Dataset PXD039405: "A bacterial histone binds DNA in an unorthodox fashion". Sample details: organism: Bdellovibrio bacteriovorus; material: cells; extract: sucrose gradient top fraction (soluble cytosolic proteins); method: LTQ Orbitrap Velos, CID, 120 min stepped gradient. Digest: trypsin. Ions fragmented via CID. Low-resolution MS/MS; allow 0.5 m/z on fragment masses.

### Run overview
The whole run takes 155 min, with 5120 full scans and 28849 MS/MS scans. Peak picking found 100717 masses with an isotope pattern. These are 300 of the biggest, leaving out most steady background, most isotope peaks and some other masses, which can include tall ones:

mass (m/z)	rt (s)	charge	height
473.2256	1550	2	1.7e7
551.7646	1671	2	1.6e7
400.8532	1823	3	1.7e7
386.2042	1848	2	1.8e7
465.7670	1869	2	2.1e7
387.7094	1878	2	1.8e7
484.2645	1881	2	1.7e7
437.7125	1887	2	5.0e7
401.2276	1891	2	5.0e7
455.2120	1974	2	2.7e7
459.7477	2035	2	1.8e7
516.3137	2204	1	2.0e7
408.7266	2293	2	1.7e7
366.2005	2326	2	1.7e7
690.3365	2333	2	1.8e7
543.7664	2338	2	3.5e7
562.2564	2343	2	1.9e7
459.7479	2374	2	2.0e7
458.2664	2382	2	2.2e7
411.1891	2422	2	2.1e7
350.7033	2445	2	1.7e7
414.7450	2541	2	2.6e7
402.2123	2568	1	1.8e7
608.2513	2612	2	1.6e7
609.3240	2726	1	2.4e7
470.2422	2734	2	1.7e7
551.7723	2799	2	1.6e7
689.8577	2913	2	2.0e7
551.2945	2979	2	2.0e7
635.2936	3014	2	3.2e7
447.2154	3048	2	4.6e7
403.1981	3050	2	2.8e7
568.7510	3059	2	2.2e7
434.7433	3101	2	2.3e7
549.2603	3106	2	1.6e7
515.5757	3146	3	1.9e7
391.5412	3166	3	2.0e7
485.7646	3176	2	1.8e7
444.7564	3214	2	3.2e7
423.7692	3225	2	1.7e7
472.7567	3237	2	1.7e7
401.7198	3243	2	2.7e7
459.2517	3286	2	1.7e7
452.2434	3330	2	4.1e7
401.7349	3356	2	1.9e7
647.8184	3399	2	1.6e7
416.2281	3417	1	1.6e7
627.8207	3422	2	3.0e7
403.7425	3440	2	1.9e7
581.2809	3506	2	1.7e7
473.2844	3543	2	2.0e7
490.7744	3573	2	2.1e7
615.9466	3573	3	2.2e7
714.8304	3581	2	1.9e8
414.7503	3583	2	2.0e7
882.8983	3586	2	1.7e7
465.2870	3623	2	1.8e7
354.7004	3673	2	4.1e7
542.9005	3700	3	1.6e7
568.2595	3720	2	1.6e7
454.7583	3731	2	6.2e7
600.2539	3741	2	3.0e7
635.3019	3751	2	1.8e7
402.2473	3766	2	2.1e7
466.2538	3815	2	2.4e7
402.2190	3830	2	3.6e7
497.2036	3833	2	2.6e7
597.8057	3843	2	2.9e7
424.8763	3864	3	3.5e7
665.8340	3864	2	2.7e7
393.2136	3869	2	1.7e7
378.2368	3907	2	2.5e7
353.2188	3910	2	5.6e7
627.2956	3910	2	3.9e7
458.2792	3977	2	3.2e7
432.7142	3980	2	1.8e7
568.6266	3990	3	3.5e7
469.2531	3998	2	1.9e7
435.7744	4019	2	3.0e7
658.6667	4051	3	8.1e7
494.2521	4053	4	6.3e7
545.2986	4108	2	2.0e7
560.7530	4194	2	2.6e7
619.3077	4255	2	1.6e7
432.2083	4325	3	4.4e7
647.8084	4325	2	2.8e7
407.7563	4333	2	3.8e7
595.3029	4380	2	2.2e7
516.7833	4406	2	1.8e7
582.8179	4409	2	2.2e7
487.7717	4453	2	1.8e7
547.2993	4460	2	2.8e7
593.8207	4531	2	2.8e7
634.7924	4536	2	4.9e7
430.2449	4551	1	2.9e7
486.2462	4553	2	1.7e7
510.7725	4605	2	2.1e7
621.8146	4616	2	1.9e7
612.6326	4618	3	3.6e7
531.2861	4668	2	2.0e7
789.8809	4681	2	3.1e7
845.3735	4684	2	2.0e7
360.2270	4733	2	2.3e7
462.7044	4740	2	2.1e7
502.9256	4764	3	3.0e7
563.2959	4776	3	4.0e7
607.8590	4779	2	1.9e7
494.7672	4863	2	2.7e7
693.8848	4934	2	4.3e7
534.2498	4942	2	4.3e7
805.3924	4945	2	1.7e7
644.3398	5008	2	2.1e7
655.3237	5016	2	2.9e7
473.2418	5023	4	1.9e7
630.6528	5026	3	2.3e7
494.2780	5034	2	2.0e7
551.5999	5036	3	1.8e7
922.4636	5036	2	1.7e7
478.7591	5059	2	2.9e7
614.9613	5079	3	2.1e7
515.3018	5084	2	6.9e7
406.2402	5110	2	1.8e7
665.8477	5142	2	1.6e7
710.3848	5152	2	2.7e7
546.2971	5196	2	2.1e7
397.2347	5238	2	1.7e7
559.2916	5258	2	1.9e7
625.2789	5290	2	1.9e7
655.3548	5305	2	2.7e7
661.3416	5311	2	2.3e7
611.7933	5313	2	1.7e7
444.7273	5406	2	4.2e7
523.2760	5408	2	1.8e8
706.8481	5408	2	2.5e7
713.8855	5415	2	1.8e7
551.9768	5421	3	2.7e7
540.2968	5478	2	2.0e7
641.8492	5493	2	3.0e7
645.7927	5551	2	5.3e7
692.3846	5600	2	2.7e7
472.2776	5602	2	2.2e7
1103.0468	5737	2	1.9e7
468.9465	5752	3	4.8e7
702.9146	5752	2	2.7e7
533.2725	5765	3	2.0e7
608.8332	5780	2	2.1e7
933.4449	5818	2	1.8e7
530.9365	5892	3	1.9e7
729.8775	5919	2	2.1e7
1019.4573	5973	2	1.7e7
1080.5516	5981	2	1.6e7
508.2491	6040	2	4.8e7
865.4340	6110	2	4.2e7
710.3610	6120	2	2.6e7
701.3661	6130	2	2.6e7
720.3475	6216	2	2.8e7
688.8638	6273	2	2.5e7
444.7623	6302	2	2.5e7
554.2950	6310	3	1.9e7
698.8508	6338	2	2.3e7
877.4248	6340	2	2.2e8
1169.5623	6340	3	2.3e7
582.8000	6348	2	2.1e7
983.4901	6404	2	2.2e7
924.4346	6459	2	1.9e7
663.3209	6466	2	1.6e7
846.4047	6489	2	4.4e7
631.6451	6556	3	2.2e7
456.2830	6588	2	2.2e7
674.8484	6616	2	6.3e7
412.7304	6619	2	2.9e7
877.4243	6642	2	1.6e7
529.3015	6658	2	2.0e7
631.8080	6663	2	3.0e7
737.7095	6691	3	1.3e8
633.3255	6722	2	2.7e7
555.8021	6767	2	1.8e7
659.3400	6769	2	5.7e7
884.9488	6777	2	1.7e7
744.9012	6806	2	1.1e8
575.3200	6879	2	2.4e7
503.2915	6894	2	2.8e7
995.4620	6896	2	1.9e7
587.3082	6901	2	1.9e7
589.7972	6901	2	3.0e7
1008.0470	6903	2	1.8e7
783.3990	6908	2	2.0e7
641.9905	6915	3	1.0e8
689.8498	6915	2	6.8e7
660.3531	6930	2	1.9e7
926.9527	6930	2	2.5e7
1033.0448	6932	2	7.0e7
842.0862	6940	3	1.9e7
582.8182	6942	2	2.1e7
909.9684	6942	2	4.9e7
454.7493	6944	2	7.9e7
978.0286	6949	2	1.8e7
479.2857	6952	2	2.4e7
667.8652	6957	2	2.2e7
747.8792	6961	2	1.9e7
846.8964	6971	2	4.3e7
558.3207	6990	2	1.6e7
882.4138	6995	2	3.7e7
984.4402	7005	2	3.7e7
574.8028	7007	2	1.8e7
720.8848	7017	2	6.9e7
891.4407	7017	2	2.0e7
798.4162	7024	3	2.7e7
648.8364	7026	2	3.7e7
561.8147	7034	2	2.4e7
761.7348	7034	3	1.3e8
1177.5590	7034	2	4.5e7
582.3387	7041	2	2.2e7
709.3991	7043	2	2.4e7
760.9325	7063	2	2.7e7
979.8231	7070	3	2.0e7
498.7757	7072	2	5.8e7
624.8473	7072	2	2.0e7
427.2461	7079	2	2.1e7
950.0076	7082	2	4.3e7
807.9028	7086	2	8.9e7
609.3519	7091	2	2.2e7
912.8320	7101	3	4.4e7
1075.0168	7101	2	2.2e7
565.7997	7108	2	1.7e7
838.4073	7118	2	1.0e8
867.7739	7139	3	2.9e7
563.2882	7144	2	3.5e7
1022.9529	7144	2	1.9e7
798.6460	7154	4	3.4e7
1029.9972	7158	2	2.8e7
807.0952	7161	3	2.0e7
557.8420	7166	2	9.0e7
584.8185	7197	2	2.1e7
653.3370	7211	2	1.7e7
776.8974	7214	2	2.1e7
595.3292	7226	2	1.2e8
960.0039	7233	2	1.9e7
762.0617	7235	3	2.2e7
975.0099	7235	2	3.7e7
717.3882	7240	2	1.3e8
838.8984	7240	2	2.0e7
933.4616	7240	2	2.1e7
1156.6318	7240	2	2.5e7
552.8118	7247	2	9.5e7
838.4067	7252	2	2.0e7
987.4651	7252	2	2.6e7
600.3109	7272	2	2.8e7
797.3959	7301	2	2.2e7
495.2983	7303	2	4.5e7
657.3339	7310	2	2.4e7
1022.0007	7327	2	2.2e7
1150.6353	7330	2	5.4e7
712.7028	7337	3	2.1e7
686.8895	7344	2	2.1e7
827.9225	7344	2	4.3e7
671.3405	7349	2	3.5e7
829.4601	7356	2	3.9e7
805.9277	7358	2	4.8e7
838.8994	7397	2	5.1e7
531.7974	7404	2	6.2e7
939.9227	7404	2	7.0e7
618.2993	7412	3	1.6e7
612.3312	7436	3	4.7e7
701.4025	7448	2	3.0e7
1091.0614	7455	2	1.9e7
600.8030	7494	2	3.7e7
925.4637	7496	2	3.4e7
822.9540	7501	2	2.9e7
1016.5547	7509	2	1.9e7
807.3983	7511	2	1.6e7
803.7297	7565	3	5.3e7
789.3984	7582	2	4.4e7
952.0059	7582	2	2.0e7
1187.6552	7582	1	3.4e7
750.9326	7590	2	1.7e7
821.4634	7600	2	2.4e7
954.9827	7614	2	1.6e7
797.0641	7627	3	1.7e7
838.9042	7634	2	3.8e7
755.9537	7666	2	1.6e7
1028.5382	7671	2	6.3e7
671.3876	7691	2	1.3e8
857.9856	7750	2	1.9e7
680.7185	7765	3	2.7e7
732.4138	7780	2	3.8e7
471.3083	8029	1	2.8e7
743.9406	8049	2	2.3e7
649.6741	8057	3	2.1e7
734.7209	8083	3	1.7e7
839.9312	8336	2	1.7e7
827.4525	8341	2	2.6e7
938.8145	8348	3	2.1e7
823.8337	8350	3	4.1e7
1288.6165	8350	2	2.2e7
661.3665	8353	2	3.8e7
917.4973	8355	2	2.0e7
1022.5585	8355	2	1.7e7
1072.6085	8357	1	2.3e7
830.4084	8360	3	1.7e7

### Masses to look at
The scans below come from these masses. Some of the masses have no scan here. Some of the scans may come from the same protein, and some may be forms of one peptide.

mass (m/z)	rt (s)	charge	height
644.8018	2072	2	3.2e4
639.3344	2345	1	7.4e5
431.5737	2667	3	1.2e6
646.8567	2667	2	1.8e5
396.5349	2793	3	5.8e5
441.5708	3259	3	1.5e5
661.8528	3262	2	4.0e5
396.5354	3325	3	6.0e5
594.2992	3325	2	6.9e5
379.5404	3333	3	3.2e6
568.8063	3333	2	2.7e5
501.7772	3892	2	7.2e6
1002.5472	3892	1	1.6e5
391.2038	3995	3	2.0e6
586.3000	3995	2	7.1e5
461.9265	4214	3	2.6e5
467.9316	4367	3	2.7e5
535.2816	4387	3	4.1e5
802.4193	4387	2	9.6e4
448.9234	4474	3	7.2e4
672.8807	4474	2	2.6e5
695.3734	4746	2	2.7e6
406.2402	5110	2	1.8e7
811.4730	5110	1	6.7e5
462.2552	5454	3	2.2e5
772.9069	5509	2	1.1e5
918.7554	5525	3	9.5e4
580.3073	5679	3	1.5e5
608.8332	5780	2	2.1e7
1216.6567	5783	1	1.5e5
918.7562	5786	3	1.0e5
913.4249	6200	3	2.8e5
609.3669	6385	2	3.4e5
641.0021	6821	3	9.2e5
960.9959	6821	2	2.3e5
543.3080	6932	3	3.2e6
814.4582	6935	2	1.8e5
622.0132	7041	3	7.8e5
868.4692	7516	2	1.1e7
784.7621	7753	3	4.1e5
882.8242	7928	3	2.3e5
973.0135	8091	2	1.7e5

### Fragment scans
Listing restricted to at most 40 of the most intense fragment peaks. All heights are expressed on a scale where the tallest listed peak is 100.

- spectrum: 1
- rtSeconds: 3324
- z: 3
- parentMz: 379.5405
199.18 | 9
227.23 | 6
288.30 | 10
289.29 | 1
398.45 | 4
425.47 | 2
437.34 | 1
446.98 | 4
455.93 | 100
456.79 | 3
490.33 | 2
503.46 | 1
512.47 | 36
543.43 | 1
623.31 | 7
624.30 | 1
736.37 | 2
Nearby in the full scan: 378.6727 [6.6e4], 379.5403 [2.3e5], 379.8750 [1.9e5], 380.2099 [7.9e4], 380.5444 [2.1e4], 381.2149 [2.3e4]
Putative peptide: ILDAPHSDLR
Confidence in the match: 99%
Ions assigned: 288.30 y2 | 398.45 y7^2 | 455.93 y8^2 | 512.47 y9^2 | 227.23 b2 | 446.98 y8-18^2 | 199.18 a2

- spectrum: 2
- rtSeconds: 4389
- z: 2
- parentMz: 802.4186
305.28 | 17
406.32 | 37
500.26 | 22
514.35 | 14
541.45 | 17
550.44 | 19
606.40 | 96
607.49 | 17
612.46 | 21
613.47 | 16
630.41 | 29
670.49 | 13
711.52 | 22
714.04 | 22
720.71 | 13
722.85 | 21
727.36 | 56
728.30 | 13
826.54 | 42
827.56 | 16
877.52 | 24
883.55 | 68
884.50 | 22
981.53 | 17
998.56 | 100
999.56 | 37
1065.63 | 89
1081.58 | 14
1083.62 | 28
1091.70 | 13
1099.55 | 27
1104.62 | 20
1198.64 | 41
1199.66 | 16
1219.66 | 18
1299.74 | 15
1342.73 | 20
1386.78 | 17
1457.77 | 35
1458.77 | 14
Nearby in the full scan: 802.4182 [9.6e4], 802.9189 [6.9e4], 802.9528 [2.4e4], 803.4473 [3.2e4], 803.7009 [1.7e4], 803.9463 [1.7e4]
Putative peptide: DIRDVQVGDTVTSAK
Confidence in the match: 99%
Ions assigned: 305.28 y3 | 406.32 y4 | 606.40 y6 | 877.52 y9 | 1104.62 y11 | 1219.66 y12 | 500.26 b4 | 727.36 b6 | 826.54 b7 | 883.55 b8 | 998.56 b9 | 1099.55 b10 | 550.44 b10^2 | 1198.64 b11 | 1299.74 b12 | 1386.78 b13 | 1457.77 b14 | 981.53 b9-17 | 1081.58 b10-18 | 607.49 y6 isotope | 728.30 b6 isotope | 827.56 b7 isotope | 884.50 b8 isotope | 999.56 b9 isotope | 1199.66 b11 isotope | 1458.77 b14 isotope

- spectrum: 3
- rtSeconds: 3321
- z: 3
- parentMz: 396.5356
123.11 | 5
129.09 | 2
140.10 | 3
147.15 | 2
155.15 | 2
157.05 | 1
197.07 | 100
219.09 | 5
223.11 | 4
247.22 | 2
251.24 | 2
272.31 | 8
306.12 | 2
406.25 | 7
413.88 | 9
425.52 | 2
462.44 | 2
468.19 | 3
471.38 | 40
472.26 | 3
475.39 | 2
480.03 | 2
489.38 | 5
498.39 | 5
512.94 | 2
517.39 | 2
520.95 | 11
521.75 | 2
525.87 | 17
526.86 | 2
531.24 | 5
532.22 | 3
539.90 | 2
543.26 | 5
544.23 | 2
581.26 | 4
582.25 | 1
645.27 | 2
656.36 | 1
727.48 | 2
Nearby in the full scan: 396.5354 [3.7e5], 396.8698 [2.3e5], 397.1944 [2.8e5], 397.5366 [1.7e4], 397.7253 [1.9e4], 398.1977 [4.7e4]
Putative peptide: M(ox)VDVALHMQK
Confidence in the match: 99%
Ions assigned: 406.25 y3 | 543.26 y4 | 272.31 y4^2 | 727.48 y6 | 413.88 y7^2 | 471.38 y8^2 | 520.95 y9^2 | 219.09 a2 | 544.23 y4 isotope

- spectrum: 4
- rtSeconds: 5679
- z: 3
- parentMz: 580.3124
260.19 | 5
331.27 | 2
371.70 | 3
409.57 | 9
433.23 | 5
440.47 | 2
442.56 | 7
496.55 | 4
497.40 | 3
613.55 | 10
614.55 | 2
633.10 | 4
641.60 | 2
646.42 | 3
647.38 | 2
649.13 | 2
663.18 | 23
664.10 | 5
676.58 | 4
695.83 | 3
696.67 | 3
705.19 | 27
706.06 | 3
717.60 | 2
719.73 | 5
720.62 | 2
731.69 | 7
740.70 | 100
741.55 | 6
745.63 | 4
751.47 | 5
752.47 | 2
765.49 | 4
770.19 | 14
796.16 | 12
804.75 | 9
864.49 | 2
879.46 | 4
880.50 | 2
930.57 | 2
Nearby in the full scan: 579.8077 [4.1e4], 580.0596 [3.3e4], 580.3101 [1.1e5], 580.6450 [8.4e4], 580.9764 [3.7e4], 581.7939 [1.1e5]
Putative peptide: MQAGSVSDVVGHTPLIK
Confidence in the match: 99%
Ions assigned: 765.49 y7 | 864.49 y8 | 633.10 y12^2 | 676.58 y13^2 | 705.19 y14^2 | 804.75 y16^2 | 740.70 y15^2 or b15^2

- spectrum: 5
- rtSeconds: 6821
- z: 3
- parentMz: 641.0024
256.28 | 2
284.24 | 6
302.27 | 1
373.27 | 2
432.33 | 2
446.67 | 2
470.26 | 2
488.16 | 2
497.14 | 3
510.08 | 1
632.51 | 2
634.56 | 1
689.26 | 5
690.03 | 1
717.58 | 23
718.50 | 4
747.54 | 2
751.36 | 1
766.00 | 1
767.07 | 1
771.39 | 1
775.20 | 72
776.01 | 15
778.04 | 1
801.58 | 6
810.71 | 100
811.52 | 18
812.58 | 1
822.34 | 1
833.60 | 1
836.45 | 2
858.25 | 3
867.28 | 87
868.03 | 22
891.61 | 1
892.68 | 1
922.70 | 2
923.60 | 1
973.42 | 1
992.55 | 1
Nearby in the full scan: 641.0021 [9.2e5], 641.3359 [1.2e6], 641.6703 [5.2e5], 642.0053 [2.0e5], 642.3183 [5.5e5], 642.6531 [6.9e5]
Putative peptide: STLADGLLSATGSLSDREK
Confidence in the match: 99%
Ions assigned: 432.33 y3 | 497.14 y9^2 | 632.51 y12^2 | 689.26 y13^2 | 717.58 y14^2 | 775.20 y15^2 | 810.71 y16^2 | 867.28 y17^2 | 373.27 b4 | 801.58 y16-18^2 | 284.24 b3-18

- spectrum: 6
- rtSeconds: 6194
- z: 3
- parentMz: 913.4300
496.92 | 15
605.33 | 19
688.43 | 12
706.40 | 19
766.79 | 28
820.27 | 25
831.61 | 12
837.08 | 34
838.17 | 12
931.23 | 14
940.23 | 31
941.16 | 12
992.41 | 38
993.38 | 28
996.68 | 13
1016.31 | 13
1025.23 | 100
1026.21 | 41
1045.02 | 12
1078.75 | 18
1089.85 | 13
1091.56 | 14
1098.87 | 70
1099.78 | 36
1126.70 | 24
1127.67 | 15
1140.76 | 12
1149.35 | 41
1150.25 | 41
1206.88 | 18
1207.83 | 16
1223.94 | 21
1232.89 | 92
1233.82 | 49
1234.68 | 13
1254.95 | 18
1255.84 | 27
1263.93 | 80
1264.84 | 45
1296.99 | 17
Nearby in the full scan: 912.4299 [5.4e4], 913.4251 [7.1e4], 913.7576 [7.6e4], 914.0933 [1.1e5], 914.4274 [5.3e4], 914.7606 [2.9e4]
Putative peptide: VLNDTFGIEHGTMMTVHSYTNDQK
Confidence in the match: 75%
Close rivals: VLNESFGIEHGTMMTVHSYTNDQK [20%]
Different peptides fit this precursor.
Ions assigned, taking the likeliest candidate: 605.33 y5 | 992.41 y8 | 496.92 y8^2 | 1091.56 y9 | 940.23 y16^2 | 996.68 y17^2 | 1025.23 y18^2 | 1098.87 y19^2 | 1149.35 y20^2 | 1206.88 y21^2 | 1263.93 y22^2 | 1126.70 b10 | 1232.89 b22^2 | 1296.99 b23^2 | 993.38 y8 isotope | 1127.67 b10 isotope

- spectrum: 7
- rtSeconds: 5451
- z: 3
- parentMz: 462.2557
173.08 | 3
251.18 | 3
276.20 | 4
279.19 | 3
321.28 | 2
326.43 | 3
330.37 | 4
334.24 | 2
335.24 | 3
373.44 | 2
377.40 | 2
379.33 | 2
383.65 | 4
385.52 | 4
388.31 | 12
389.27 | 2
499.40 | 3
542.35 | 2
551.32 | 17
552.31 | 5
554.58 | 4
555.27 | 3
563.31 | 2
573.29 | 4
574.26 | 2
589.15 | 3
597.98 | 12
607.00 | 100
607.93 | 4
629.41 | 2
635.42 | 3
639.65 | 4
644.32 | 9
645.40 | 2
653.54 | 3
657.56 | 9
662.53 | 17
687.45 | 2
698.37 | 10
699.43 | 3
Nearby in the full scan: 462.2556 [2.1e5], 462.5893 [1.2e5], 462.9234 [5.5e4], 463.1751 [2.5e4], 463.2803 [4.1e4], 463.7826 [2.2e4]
Putative peptide: ATSQK(cm)LFYGALK
Confidence in the match: 70%
Ions assigned: 388.31 y4 | 551.32 y5 | 276.20 y5^2 | 698.37 y6 | 607.00 y10^2 | 657.56 y11^2 | 173.08 b2 | 687.45 b6 | 597.98 y10-18^2 | 389.27 y4 isotope | 552.31 y5 isotope | 699.43 y6 isotope

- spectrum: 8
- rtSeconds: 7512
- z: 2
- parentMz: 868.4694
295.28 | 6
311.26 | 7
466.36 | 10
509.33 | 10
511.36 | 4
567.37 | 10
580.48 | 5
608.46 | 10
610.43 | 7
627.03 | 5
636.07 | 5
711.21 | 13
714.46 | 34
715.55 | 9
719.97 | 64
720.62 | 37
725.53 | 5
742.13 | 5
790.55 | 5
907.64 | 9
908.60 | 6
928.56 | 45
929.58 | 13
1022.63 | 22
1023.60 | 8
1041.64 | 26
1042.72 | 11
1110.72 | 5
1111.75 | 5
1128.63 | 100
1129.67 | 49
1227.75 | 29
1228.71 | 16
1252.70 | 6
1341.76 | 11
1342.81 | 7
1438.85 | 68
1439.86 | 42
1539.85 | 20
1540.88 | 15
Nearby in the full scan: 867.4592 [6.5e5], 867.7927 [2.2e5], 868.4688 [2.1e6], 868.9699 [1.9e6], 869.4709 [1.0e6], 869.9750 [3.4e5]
Putative peptide: VPTPNVSLVDFTFTAK
Confidence in the match: 99%
Ions assigned: 466.36 y4 | 567.37 y5 | 714.46 y6 | 928.56 y8 | 1041.64 y9 | 1128.63 y10 | 1227.75 y11 | 1341.76 y12 | 1438.85 y13 | 719.97 y13^2 | 1539.85 y14 | 509.33 b5 | 608.46 b6 | 907.64 b9 | 1022.63 b10 | 1110.72 y10-18 | 1111.75 y10-17 | 711.21 y13-18^2 | 790.55 b8-18 | 1252.70 b12-18 | 580.48 a6 | 715.55 y6 isotope | 908.60 b9 isotope | 929.58 y8 isotope | 1042.72 y9 isotope | 1129.67 y10 isotope | 1228.71 y11 isotope | 1342.81 y12 isotope | 1439.86 y13 isotope | 1540.88 y14 isotope

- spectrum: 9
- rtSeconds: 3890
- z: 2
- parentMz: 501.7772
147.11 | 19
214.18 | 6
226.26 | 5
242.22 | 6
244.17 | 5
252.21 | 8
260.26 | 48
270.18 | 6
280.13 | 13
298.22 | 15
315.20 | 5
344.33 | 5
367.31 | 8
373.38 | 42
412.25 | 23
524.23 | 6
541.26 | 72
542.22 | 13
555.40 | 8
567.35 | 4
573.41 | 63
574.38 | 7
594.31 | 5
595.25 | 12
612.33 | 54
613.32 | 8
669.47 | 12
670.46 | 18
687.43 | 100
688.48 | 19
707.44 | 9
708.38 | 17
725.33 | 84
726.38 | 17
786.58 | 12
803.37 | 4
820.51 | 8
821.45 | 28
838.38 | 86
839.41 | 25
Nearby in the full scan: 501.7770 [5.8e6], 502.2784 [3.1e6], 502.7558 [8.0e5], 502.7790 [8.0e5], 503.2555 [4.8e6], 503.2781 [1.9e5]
Putative peptide: ESVNEALIK
Confidence in the match: 99%
Ions assigned: 147.11 y1 | 260.26 y2 | 373.38 y3 | 573.41 y5 | 687.43 y6 | 344.33 y6^2 | 786.58 y7 | 242.22 y2-18 | 555.40 y5-18 | 669.47 y6-18 | 670.46 y6-17 | 298.22 b3-18 | 412.25 b4-18 | 541.26 b5-18 | 612.33 b6-18 | 725.33 b7-18 | 838.38 b8-18 | 574.38 y5 isotope | 688.48 y6 isotope | 839.41 b8-18 isotope

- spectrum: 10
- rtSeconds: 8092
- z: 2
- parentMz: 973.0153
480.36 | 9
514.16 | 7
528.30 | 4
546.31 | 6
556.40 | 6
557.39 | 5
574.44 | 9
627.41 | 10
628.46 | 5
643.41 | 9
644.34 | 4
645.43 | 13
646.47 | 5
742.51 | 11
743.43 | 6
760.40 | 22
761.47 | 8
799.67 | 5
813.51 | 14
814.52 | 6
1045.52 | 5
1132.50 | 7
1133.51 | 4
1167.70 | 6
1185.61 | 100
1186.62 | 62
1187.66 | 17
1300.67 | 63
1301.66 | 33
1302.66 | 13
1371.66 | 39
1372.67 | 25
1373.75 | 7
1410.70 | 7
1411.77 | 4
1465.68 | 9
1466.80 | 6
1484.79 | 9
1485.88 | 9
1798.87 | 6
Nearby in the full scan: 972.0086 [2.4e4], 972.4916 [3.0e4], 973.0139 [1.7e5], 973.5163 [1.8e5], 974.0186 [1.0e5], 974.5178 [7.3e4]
Putative peptide: VFTLLADPMGSGLYSFVK
Confidence in the match: 99%
Ions assigned: 480.36 y4 | 643.41 y5 | 813.51 y7 | 1185.61 y11 | 1300.67 y12 | 1371.66 y13 | 1484.79 y14 | 799.67 y15^2 | 574.44 b5 | 645.43 b6 | 760.40 b7 | 1045.52 b10 | 1132.50 b11 | 1465.68 b14 | 1798.87 b17 | 1167.70 y11-18 | 556.40 b5-18 | 627.41 b6-18 | 742.51 b7-18 | 546.31 a5 | 628.46 b6-18 isotope | 644.34 y5 isotope | 646.47 b6 isotope | 743.43 b7-18 isotope | 761.47 b7 isotope | 814.52 y7 isotope | 1133.51 b11 isotope | 1186.62 y11 isotope | 1301.66 y12 isotope | 1372.67 y13 isotope | 1485.88 y14 isotope

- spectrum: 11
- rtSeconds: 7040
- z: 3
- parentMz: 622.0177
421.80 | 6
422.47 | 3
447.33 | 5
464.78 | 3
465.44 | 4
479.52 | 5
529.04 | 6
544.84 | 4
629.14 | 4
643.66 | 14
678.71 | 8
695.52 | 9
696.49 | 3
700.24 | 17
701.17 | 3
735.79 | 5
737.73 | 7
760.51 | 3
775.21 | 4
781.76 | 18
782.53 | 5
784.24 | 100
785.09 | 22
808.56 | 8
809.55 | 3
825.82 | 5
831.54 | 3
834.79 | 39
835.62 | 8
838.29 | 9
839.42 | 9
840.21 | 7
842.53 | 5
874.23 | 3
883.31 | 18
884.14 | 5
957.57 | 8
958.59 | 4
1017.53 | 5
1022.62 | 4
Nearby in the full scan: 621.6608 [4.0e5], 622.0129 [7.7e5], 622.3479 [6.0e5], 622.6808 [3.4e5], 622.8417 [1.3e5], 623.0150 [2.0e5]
Compared with scan 8, the neutral mass is about 128.11 Da heavier. Shared peaks include that scan's b10. Shifted by that mass, divided by the ion's charge: that scan's y5 to 695.52 (y6 here), y6 to 842.53 (y7 here), y13^2 to 784.24 (y14^2 here).
Putative peptide: VPTPNVSLVDFTFTAKK
Confidence in the match: 90%
Ions assigned: 447.33 y4 | 695.52 y6 | 842.53 y7 | 421.80 y7^2 | 957.57 y8 | 479.52 y8^2 | 529.04 y9^2 | 629.14 y11^2 | 784.24 y14^2 | 834.79 y15^2 | 883.31 y16^2 | 808.56 b8 | 1022.62 b10 | 696.49 y6 isotope | 809.55 b8 isotope | 958.59 y8 isotope

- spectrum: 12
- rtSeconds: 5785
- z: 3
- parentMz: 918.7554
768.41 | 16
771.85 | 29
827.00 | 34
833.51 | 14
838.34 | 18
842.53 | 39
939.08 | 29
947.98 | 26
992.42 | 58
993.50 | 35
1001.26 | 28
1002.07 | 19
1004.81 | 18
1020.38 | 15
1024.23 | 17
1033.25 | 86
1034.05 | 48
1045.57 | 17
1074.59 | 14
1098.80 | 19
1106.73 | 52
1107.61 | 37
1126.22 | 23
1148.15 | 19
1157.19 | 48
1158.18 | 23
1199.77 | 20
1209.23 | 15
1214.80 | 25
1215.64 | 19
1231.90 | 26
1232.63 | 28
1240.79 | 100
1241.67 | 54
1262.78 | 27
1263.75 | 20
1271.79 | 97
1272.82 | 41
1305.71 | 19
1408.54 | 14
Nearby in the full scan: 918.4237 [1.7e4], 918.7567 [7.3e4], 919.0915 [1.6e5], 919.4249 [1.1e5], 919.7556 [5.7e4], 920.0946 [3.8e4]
Putative peptide: VLNDTFGIEHGTM(ox)MTVHSYTNDQK
Confidence in the match: 45%
Close rivals: VLNDTFGIEHGTMM(ox)TVHSYTNDQK [35%]; VLNESFGIEHGTM(ox)MTVHSYTNDQK [10%]
Ions assigned, taking the likeliest candidate: 768.41 y6 | 992.42 y8 | 947.98 y16^2 | 1004.81 y17^2 | 1033.25 y18^2 | 1106.73 y19^2 | 1157.19 y20^2 | 771.85 y20^3 | 1214.80 y21^2 | 1271.79 y22^2 | 1126.22 b20^2 | 1240.79 b22^2 | 838.34 y7-17 | 939.08 y16-18^2 | 1148.15 y20-18^2 | 993.50 y8 isotope

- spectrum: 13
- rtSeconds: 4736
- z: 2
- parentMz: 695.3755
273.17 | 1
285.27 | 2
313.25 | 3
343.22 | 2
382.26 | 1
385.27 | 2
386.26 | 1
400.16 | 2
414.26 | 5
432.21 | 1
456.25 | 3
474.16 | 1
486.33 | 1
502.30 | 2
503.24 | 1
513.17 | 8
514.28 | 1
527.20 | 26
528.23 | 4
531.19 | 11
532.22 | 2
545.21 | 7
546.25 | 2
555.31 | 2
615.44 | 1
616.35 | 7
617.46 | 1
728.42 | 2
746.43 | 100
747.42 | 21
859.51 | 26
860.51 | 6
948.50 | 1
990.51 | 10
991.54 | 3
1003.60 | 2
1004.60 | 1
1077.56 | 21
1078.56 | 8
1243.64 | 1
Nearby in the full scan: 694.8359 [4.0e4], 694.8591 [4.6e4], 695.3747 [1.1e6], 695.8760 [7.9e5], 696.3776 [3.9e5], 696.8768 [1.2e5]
Putative peptide: AAAVSMIPTTTGAAK
Confidence in the match: 90%
Ions assigned: 746.43 y8 | 859.51 y9 | 990.51 y10 | 1077.56 y11 | 313.25 b4 | 531.19 b6 | 1243.64 b14 | 513.17 b6-18 | 285.27 a4 | 616.35 a7 | 514.28 b6-18 isotope | 532.22 b6 isotope | 747.42 y8 isotope | 860.51 y9 isotope | 991.54 y10 isotope | 1078.56 y11 isotope

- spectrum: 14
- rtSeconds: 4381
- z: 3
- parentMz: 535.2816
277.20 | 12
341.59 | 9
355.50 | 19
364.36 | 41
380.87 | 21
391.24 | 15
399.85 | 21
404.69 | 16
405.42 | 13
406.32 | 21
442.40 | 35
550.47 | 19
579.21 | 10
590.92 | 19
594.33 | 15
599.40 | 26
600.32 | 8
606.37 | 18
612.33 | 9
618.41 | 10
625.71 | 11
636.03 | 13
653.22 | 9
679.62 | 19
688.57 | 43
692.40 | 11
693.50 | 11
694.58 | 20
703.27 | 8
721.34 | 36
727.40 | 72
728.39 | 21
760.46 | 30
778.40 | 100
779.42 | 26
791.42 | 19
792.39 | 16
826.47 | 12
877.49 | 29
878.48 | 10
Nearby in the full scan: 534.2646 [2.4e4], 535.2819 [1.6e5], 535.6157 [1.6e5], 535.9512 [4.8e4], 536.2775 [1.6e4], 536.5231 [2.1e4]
Same neutral mass as scan 2, in a different charge state and at about the same time. Shared peaks include that scan's b6, b7, b10^2, y4, y6 and y9.
Putative peptide: DIRDVQVGDTVTSAK
Confidence in the match: 99%
Ions assigned: 406.32 y4 | 606.37 y6 | 721.34 y7 | 778.40 y8 | 877.49 y9 | 688.57 y13^2 | 599.40 b5 | 727.40 b6 | 364.36 b6^2 | 826.47 b7 | 442.40 b8^2 | 550.47 b10^2 | 590.92 b11-18^2 | 600.32 b5 isotope | 728.39 b6 isotope | 779.42 y8 isotope | 878.48 y9 isotope

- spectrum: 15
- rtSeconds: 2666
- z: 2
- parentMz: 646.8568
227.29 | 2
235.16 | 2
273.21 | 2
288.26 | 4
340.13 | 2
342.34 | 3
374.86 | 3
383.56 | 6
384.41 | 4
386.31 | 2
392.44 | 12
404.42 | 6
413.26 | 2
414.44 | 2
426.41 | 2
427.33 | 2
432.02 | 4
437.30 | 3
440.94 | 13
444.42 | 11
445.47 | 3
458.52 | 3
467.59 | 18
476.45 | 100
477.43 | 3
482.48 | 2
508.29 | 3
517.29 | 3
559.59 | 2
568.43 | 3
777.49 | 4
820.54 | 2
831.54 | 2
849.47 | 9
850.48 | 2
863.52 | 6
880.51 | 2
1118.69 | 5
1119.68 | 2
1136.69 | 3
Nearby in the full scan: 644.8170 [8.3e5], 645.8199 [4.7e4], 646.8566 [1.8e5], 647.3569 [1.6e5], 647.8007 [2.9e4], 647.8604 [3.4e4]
Relative to scan 1, the neutral mass is about 156.10 Da heavier. The peaks in common include scan 1's b2. Moved by the same mass, divided by the ion's charge: scan 1's y2 to 444.42 (y3 here), y7^2 to 476.45 (y8^2 here).
Putative peptide: ILDAPHSDLRR
Confidence in the match: 99%
Ions assigned: 444.42 y3 | 392.44 y6^2 | 880.51 y7 | 440.94 y7^2 | 476.45 y8^2 | 227.29 b2 | 342.34 b3 | 413.26 b4 | 849.47 b8 | 1118.69 b10 | 426.41 y3-18 | 427.33 y3-17 | 863.52 y7-17 | 467.59 y8-18^2 | 831.54 b8-18 | 445.47 y3 isotope | 850.48 b8 isotope | 1119.68 b10 isotope

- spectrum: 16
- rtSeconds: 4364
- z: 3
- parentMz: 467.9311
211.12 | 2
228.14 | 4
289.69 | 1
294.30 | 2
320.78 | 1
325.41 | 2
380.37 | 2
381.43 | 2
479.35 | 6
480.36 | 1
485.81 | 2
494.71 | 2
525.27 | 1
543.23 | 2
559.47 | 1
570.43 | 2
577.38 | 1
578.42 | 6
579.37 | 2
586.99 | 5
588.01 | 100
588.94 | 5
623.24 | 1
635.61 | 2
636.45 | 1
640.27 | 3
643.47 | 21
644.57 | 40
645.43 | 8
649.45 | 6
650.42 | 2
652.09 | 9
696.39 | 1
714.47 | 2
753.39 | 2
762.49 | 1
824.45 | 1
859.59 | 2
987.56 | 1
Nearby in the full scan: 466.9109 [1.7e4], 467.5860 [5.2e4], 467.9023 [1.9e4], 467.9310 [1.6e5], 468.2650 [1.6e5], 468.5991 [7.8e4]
Putative peptide: VQGEEPLAVFK(cam)K
Confidence in the match: 65%
Close rivals: VQGEEPLAVFKK(cam) [5%]
Same sequence; the site is what is uncertain.
Ions assigned, taking the likeliest candidate: 479.35 y3 | 578.42 y4 | 649.45 y5 | 325.41 y5^2 | 762.49 y6 | 859.59 y7 | 494.71 y8^2 | 588.01 y10^2 | 652.09 y11^2 | 228.14 b2 | 543.23 b5 | 640.27 b6 | 753.39 b7 | 824.45 b8 | 211.12 b2-17 | 480.36 y3 isotope | 579.37 y4 isotope | 650.42 y5 isotope

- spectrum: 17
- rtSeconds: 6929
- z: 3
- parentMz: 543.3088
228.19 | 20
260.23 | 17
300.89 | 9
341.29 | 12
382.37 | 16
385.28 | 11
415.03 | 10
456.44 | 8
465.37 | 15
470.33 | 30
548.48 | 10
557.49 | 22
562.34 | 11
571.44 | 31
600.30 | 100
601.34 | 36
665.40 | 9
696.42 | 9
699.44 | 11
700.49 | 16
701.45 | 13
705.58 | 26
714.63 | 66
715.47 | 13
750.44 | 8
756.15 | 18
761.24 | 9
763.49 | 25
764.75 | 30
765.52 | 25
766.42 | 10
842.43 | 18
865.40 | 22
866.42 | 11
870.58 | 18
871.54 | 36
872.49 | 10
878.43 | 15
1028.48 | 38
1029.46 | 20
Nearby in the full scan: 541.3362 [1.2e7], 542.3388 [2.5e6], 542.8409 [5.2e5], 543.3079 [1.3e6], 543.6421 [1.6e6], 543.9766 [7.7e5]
Putative peptide: VTLHTPTDYIGGILK
Confidence in the match: 99%
Ions assigned: 260.23 y2 | 600.30 y6 | 300.89 y6^2 | 763.49 y7 | 382.37 y7^2 | 878.43 y8 | 714.63 y13^2 | 764.75 y14^2 | 750.44 b7 | 865.40 b8 | 1028.48 b9 | 571.44 b10^2 | 562.34 b10-18^2 | 601.34 y6 isotope | 866.42 b8 isotope | 1029.46 b9 isotope

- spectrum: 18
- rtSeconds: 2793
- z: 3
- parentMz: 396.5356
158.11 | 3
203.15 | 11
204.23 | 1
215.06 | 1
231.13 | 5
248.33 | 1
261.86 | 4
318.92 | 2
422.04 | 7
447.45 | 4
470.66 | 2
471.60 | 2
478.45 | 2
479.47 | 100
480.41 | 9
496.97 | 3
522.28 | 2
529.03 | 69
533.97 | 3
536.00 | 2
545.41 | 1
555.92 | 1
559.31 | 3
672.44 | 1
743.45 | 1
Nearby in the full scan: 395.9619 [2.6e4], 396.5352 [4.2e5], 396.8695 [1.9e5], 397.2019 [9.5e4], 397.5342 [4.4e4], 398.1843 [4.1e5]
Putative peptide: MVDVALHM(ox)QK
Confidence in the match: 99%
Ions assigned: 559.31 y4 | 743.45 y6 | 422.04 y7^2 | 479.47 y8^2 | 529.03 y9^2 | 231.13 b2 | 203.15 a2

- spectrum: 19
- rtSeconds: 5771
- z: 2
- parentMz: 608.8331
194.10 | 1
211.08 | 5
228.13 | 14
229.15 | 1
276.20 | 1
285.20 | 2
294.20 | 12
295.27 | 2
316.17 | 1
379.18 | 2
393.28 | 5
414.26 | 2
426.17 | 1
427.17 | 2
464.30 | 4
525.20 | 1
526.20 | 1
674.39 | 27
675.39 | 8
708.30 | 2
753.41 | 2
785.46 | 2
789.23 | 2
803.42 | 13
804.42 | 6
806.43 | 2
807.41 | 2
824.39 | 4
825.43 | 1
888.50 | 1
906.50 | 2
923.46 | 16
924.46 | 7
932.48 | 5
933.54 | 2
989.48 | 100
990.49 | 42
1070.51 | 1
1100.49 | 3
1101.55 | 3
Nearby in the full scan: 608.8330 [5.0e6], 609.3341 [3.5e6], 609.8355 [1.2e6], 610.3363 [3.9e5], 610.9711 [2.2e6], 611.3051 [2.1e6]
Putative peptide: VQGEEPLAVFK
Confidence in the match: 99%
Ions assigned: 294.20 y2 | 393.28 y3 | 464.30 y4 | 674.39 y6 | 803.42 y7 | 932.48 y8 | 989.48 y9 | 228.13 b2 | 414.26 b4 | 824.39 b8 | 923.46 b9 | 1070.51 b10 | 1100.49 y10-17 | 211.08 b2-17 | 525.20 b5-18 | 806.43 b8-18 | 807.41 b8-17 | 675.39 y6 isotope | 804.42 y7 isotope | 825.43 b8 isotope | 924.46 b9 isotope | 933.54 y8 isotope | 990.49 y9 isotope | 1101.55 y10-17 isotope

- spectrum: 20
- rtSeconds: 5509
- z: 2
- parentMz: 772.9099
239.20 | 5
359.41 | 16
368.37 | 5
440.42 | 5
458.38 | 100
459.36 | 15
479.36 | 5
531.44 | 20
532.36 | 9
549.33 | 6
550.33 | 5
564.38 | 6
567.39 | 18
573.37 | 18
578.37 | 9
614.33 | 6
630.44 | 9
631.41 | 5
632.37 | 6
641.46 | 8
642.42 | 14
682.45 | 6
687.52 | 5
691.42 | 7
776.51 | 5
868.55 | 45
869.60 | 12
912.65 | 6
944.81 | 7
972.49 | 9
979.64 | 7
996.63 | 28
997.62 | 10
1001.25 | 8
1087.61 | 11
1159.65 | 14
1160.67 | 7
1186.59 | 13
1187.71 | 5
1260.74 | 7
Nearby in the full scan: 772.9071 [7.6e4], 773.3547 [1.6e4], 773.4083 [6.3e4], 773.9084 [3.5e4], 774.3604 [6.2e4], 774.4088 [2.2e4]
Putative peptide: VGGATYQVPVDVRPS
Confidence in the match: 99%
Ions assigned: 359.41 y3 | 458.38 y4 | 573.37 y5 | 868.55 y8 | 996.63 y9 | 1159.65 y10 | 1260.74 y11 | 549.33 b6 | 776.51 b8 | 972.49 b10 | 1087.61 b11 | 1186.59 b12 | 440.42 y4-18 | 979.64 y9-17 | 368.37 b5-18 | 531.44 b6-18 | 459.36 y4 isotope | 532.36 b6-18 isotope | 869.60 y8 isotope | 997.62 y9 isotope | 1160.67 y10 isotope | 1187.71 b12 isotope

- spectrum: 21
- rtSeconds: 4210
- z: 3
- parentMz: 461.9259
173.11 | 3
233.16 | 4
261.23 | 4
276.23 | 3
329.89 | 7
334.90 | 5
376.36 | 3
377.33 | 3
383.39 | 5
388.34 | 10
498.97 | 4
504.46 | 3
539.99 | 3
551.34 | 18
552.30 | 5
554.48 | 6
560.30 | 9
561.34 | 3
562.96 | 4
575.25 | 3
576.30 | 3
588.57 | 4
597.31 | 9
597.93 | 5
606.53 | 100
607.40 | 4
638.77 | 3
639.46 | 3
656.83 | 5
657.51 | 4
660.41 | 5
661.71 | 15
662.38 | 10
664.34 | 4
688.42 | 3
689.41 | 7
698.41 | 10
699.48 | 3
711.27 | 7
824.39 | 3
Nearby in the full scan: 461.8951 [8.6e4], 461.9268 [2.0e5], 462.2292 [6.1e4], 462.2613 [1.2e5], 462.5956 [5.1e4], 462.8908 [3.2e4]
Putative peptide: ATSQK(cam)LFYGALK
Confidence in the match: 70%
Ions assigned: 388.34 y4 | 551.34 y5 | 698.41 y6 | 606.53 y10^2 | 173.11 b2 | 597.31 y10-18^2 | 552.30 y5 isotope | 699.48 y6 isotope

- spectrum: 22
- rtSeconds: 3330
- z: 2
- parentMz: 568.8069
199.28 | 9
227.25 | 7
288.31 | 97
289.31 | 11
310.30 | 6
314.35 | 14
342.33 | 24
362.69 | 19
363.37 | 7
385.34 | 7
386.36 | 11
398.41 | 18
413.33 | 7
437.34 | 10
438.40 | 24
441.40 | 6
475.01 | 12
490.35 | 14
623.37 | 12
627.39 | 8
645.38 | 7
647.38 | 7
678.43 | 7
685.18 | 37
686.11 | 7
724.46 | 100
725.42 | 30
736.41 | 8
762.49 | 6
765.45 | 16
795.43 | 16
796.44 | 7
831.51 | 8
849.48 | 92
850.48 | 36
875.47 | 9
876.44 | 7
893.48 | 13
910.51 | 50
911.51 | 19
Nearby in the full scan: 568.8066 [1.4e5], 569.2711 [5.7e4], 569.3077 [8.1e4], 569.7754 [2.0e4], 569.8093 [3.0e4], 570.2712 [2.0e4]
The same neutral mass as scan 1, at another charge and at about the same time. The peaks in common include scan 1's b2, y2 and y7^2.
Putative peptide: ILDAPHSDLR
Confidence in the match: 99%
Ions assigned: 288.31 y2 | 490.35 y4 | 627.39 y5 | 724.46 y6 | 362.69 y6^2 | 795.43 y7 | 398.41 y7^2 | 910.51 y8 | 227.25 b2 | 342.33 b3 | 413.33 b4 | 647.38 b6 | 849.48 b8 | 386.36 y3-17 | 893.48 y8-17 | 831.51 b8-18 | 199.28 a2 | 314.35 a3 or y5^2 | 725.42 y6 isotope | 796.44 y7 isotope | 850.48 b8 isotope | 911.51 y8 isotope

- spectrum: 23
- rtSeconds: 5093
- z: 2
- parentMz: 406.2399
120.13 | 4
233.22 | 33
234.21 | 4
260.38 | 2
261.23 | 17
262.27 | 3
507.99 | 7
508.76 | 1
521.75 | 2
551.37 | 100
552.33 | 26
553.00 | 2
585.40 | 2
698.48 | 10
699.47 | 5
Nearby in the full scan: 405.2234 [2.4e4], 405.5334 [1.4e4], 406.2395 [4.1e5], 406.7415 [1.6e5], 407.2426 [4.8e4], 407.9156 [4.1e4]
Putative peptide: LFYGALK
Confidence in the match: 98%
Ions assigned: 260.38 y2 | 551.37 y5 | 698.48 y6 | 261.23 b2 | 233.22 a2 | 120.13 imm. F | 699.47 y6 isotope

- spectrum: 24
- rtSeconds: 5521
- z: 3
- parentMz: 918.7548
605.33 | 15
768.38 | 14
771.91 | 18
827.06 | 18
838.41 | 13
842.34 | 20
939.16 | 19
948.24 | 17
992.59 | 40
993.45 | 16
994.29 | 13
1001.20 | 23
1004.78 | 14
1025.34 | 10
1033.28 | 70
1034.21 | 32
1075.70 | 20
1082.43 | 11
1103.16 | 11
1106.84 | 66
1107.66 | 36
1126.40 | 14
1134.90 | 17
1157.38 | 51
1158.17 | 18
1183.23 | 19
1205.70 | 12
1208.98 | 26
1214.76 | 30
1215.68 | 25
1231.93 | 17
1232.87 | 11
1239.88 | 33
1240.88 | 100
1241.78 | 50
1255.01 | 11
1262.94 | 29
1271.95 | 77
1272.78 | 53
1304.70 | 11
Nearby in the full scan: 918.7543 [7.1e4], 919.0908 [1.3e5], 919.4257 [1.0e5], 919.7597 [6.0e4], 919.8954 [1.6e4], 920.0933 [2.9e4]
Putative peptide: VLNDTFGIEHGTMM(ox)TVHSYTNDQK
Confidence in the match: 45%
Close rivals: VLNDTFGIEHGTM(ox)MTVHSYTNDQK [40%]; VLNESFGIEHGTM(ox)MTVHSYTNDQK [15%]
Ions assigned, taking the likeliest candidate: 605.33 y5 | 768.38 y6 | 992.59 y8 | 948.24 y16^2 | 1004.78 y17^2 | 1033.28 y18^2 | 1106.84 y19^2 | 1157.38 y20^2 | 771.91 y20^3 | 1214.76 y21^2 | 1271.95 y22^2 | 1075.70 b19^2 | 1183.23 b21^2 | 1240.88 b22^2 | 1304.70 b23^2 | 838.41 y7-17 | 1205.70 y21-18^2 | 1126.40 b20^2 or b10 | 993.45 y8 isotope

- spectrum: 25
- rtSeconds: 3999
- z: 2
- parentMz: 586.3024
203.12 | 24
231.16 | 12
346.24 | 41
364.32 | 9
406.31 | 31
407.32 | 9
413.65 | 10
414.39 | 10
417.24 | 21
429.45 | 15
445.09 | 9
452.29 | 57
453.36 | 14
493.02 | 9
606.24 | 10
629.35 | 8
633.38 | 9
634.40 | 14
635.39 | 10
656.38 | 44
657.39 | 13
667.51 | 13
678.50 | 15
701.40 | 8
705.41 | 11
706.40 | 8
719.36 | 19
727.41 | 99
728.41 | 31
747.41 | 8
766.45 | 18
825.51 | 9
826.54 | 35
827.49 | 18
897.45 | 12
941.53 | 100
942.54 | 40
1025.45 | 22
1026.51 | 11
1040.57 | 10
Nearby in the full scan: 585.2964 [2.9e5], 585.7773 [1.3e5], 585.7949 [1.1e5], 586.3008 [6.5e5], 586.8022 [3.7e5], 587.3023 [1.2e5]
Putative peptide: MVDVALHMQK
Confidence in the match: 99%
Ions assigned: 406.31 y3 | 656.38 y5 | 727.41 y6 | 364.32 y6^2 | 826.54 y7 | 941.53 y8 | 1040.57 y9 | 231.16 b2 | 346.24 b3 | 629.35 b6 | 766.45 b7 | 897.45 b8 | 1025.45 b9 | 203.12 a2 | 417.24 a4 | 407.32 y3 isotope | 657.39 y5 isotope | 728.41 y6 isotope | 827.49 y7 isotope | 942.54 y8 isotope | 1026.51 b9 isotope

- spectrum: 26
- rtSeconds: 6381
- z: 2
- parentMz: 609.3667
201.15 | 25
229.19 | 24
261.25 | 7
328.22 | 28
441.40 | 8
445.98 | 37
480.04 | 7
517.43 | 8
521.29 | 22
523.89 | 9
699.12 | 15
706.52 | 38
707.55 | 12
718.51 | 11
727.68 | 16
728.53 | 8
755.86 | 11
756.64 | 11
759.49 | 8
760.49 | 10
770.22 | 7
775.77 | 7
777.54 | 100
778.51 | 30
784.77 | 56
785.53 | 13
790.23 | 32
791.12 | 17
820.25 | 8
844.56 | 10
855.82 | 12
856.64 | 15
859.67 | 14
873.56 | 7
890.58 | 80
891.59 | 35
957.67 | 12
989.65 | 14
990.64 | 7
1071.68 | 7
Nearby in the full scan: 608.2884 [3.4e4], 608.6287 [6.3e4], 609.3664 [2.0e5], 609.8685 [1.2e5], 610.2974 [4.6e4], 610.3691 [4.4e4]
Putative peptide: DLVIAK(cam)FINK
Confidence in the match: 90%
Ions assigned: 261.25 y2 | 521.29 y4 | 706.52 y5 | 777.54 y6 | 890.58 y7 | 445.98 y7^2 | 989.65 y8 | 229.19 b2 | 328.22 b3 | 441.40 b4 | 844.56 b7 | 957.67 b8 | 1071.68 b9 | 759.49 y6-18 | 760.49 y6-17 | 873.56 y7-17 | 201.15 a2 | 707.55 y5 isotope | 778.51 y6 isotope | 891.59 y7 isotope | 990.64 y8 isotope

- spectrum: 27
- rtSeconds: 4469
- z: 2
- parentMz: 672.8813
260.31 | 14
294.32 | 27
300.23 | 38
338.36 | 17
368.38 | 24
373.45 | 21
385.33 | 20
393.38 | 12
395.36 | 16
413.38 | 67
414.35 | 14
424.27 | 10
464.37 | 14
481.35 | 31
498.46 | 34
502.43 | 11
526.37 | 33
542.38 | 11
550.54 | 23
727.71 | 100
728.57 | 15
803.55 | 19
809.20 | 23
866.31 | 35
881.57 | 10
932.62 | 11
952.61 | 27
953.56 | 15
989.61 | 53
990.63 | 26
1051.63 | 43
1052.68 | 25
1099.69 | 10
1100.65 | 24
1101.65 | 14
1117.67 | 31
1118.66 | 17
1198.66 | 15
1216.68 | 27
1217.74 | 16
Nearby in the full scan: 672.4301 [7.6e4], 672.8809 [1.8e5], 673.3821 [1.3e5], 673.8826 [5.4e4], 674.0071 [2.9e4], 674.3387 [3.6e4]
Against scan 19, the neutral mass is about 128.10 Da heavier. The peaks in common include that scan's y2, y3, y4, y7, y8 and y9. Moved by the same mass: that scan's b4 to 542.38 (b5 here), b8 to 952.61 (b9 here), b9 to 1051.63 (b10 here), b10 to 1198.66 (b11 here).
Putative peptide: KVQGEEPLAVFK
Confidence in the match: 99%
Ions assigned: 294.32 y2 | 393.38 y3 | 464.37 y4 | 803.55 y7 | 932.62 y8 | 989.61 y9 | 1117.67 y10 | 1216.68 y11 | 413.38 b4 | 542.38 b5 | 881.57 b8 | 952.61 b9 | 1051.63 b10 | 526.37 b10^2 | 1198.66 b11 | 1099.69 y10-18 | 1100.65 y10-17 | 550.54 y10-18^2 | 338.36 b3-18 | 395.36 b4-18 | 385.33 a4 | 414.35 b4 isotope | 953.56 b9 isotope | 990.63 y9 isotope | 1052.68 b10 isotope | 1101.65 y10-17 isotope | 1118.66 y10 isotope | 1217.74 y11 isotope

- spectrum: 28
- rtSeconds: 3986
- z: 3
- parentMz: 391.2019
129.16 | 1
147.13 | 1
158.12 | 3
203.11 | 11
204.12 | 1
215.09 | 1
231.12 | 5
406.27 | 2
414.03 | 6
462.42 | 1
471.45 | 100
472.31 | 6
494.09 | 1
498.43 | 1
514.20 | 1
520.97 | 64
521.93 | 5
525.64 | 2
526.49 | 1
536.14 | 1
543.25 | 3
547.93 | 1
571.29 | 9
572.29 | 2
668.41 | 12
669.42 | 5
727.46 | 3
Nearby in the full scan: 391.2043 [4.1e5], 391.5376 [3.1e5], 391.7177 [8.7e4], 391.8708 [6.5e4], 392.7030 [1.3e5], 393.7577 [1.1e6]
Relative to scan 3, this peptide measures about 16.00 Da lighter. Recurring here: that scan's y4, y6, y7^2, y8^2 and y9^2.
Putative peptide: MVDVALHMQK
Confidence in the match: 99%
Ions assigned: 543.25 y4 | 727.46 y6 | 414.03 y7^2 | 471.45 y8^2 | 520.97 y9^2 | 231.12 b2 | 203.11 a2

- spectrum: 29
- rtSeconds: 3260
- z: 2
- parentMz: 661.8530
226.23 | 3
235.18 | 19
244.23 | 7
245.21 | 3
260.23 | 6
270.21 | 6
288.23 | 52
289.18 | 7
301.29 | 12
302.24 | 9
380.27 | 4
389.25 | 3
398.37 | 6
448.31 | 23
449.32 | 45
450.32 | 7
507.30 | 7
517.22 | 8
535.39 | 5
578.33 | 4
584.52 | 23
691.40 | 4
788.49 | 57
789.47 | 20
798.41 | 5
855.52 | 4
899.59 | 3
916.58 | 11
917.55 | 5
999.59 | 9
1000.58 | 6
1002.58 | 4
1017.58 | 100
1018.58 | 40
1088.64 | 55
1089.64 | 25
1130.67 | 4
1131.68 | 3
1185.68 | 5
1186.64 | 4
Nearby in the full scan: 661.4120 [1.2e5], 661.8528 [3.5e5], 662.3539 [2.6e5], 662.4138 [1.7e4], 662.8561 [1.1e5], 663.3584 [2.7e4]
Putative peptide: HPATQPLAGFQR
Confidence in the match: 99%
Ions assigned: 450.32 y3 | 578.33 y5 | 691.40 y6 | 788.49 y7 | 916.58 y8 | 1017.58 y9 | 1088.64 y10 | 1185.68 y11 | 235.18 b2 | 535.39 b5 | 899.59 y8-17 | 999.59 y9-18 | 584.52 y11-18^2 | 288.23 b3-18 | 389.25 b4-18 | 517.22 b5-18 | 798.41 b8-18 | 855.52 b9-18 | 1002.58 b10-18 | 1130.67 b11-18 | 789.47 y7 isotope | 917.55 y8 isotope | 1018.58 y9 isotope | 1089.64 y10 isotope | 1186.64 y11 isotope

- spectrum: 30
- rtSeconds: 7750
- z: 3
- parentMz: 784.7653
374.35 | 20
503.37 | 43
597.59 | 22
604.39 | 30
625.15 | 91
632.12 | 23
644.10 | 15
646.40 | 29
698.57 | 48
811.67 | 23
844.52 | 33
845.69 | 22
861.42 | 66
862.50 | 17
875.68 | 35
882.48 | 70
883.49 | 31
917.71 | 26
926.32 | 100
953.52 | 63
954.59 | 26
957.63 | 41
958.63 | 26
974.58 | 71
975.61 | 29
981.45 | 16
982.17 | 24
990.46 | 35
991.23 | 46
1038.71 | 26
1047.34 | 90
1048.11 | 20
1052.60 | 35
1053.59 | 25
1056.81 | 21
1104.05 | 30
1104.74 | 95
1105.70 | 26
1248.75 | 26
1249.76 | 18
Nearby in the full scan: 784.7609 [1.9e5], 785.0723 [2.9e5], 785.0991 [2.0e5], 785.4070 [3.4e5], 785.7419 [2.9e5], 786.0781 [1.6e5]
Putative peptide: IKPMVFAGIFPVVASEYENLK
Confidence in the match: 99%
Ions assigned: 374.35 y3 | 503.37 y4 | 882.48 y7 | 953.52 y8 | 1052.60 y9 | 1248.75 y11 | 625.15 y11^2 | 698.57 y12^2 | 844.52 b8 | 957.63 b9 | 1104.74 b10 | 990.46 b18^2 | 1047.34 b19^2 | 1104.05 b20^2 | 845.69 b8 isotope | 883.49 y7 isotope | 954.59 y8 isotope | 958.63 b9 isotope | 1053.59 y9 isotope | 1105.70 b10 isotope | 1249.76 y11 isotope

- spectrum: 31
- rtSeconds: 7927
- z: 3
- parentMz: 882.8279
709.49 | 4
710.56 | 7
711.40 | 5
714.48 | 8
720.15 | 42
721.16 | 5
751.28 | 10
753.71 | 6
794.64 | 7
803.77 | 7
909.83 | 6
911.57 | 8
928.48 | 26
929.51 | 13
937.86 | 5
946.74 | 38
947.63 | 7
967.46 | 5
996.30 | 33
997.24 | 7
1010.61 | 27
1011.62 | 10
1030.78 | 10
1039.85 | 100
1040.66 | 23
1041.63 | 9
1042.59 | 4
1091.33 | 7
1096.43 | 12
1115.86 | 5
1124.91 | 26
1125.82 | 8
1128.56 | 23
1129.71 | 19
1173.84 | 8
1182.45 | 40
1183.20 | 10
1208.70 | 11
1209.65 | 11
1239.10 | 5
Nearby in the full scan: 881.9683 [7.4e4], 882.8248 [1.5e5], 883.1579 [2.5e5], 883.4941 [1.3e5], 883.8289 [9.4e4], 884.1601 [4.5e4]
Against scan 8, this peptide measures about 910.54 Da heavier. The peaks in common include scan 8's y6, y8, y10 and y13^2.
Putative peptide: GLIDGISVRVPTPNVSLVDFTFTAK
Confidence in the match: 99%
Ions assigned: 714.48 y6 | 928.48 y8 | 1128.56 y10 | 720.15 y13^2 | 946.74 y17^2 | 996.30 y18^2 | 1039.85 y19^2 | 1096.43 y20^2 | 1124.91 y21^2 | 1182.45 y22^2 | 911.57 b9 | 1010.61 b10 | 1208.70 b12 | 710.56 b14^2 | 1091.33 b21^2 | 1209.65 y11-18 | 1030.78 y19-18^2 | 929.51 y8 isotope | 1011.62 b10 isotope | 1129.71 y10 isotope

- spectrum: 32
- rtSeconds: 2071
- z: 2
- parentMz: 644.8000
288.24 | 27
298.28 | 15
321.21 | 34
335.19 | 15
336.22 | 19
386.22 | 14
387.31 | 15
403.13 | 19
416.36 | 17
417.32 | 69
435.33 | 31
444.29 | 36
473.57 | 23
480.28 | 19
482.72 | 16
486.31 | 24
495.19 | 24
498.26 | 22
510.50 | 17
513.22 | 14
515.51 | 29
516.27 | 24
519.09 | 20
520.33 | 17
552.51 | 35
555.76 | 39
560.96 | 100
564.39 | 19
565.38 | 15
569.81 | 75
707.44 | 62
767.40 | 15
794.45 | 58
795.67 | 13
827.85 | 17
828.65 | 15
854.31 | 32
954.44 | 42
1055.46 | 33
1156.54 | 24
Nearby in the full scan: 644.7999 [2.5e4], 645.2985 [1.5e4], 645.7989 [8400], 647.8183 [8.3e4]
Putative peptide: HVVVSNASC(cam)TTN
Confidence in the match: 99%
Ions assigned: 335.19 y3 | 495.19 y4 | 767.40 y7 | 854.31 y8 | 336.22 b3 | 435.33 b4 | 707.44 b7 | 794.45 b8 | 954.44 b9 | 1055.46 b10 | 1156.54 b11 | 417.32 b4-18

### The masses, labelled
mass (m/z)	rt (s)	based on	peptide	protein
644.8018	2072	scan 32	HVVVSNASC(cam)TTN	gapdh
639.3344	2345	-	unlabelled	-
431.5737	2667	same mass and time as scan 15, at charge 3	ILDAPHSDLRR	gapdh
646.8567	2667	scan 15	ILDAPHSDLRR	gapdh
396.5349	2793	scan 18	MVDVALHM(ox)QK	gapdh
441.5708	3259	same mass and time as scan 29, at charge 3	HPATQPLAGFQR	lepA
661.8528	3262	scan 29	HPATQPLAGFQR	lepA
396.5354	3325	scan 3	M(ox)VDVALHMQK	gapdh
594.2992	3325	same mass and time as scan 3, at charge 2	M(ox)VDVALHMQK	gapdh
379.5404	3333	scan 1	ILDAPHSDLR	gapdh
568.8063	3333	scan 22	ILDAPHSDLR	gapdh
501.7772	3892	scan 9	ESVNEALIK	gapdh
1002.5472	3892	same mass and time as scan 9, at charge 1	ESVNEALIK	gapdh
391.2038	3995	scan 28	MVDVALHMQK	gapdh
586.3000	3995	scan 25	MVDVALHMQK	gapdh
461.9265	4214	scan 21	ATSQK(cam)LFYGALK (uncertain)	rpsG, if the peptide is right
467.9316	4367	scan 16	VQGEEPLAVFK(cam)K (uncertain)	rpsG, if the peptide is right
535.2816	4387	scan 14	DIRDVQVGDTVTSAK	lepA
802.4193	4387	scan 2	DIRDVQVGDTVTSAK	lepA
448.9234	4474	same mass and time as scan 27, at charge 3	KVQGEEPLAVFK	rpsG
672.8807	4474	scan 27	KVQGEEPLAVFK	rpsG
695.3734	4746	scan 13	AAAVSMIPTTTGAAK	gapdh
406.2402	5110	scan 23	LFYGALK	rpsG
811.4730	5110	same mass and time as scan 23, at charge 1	LFYGALK	rpsG
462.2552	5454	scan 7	ATSQK(cm)LFYGALK (uncertain)	rpsG, if the peptide is right
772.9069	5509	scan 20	VGGATYQVPVDVRPS	rpsG
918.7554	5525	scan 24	VLNDTFGIEHGTMM(ox)TVHSYTNDQK (site uncertain)	gapdh
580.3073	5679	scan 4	MQAGSVSDVVGHTPLIK	cysM
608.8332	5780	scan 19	VQGEEPLAVFK	rpsG
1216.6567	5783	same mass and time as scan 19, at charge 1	VQGEEPLAVFK	rpsG
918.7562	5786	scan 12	VLNDTFGIEHGTM(ox)MTVHSYTNDQK (only a guess)	gapdh, if the peptide is right
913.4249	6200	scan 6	VLNDTFGIEHGTMMTVHSYTNDQK (uncertain)	gapdh, if the peptide is right
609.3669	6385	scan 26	DLVIAK(cam)FINK	rpsG
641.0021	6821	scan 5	STLADGLLSATGSLSDREK	lepA
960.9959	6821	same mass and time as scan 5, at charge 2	STLADGLLSATGSLSDREK	lepA
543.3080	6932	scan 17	VTLHTPTDYIGGILK	lepA
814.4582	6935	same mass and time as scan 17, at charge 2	VTLHTPTDYIGGILK	lepA
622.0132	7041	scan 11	VPTPNVSLVDFTFTAKK	gapdh
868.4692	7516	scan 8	VPTPNVSLVDFTFTAK	gapdh
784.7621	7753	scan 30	IKPMVFAGIFPVVASEYENLK	lepA
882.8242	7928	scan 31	GLIDGISVRVPTPNVSLVDFTFTAK	gapdh
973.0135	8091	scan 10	VFTLLADPMGSGLYSFVK	cysM

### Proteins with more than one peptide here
- Scans 1, 3, 8, 9, 11, 13, 15, 18, 22, 24, 25, 28, 31 and 32: 10 peptides of Glyceraldehyde-3-phosphate dehydrogenase (gapdh, Q6MP20). These scans cover residues 144-155, 163-197, 200-214, 225-250, 255-263 and 323-332 of its 335 residues. Scans 6 and 12 may belong here too.
- Scans 2, 5, 14, 17, 29 and 30: 5 peptides of Elongation factor 4 (lepA, P60930). These scans cover residues 20-38, 266-313 and 408-422 of its 599 residues.
- Scans 4 and 10: 2 peptides of CysM protein (cysM, Q6MM94). These scans cover residues 1-17 and 198-215 of its 329 residues.
- Scans 19, 20, 23, 26 and 27: 5 peptides of Small ribosomal subunit protein uS7 (rpsG, Q6MJ12). These scans cover residues 20-29, 42-48, 53-64 and 81-95 of its 157 residues. Scans 7, 16 and 21 may belong here too.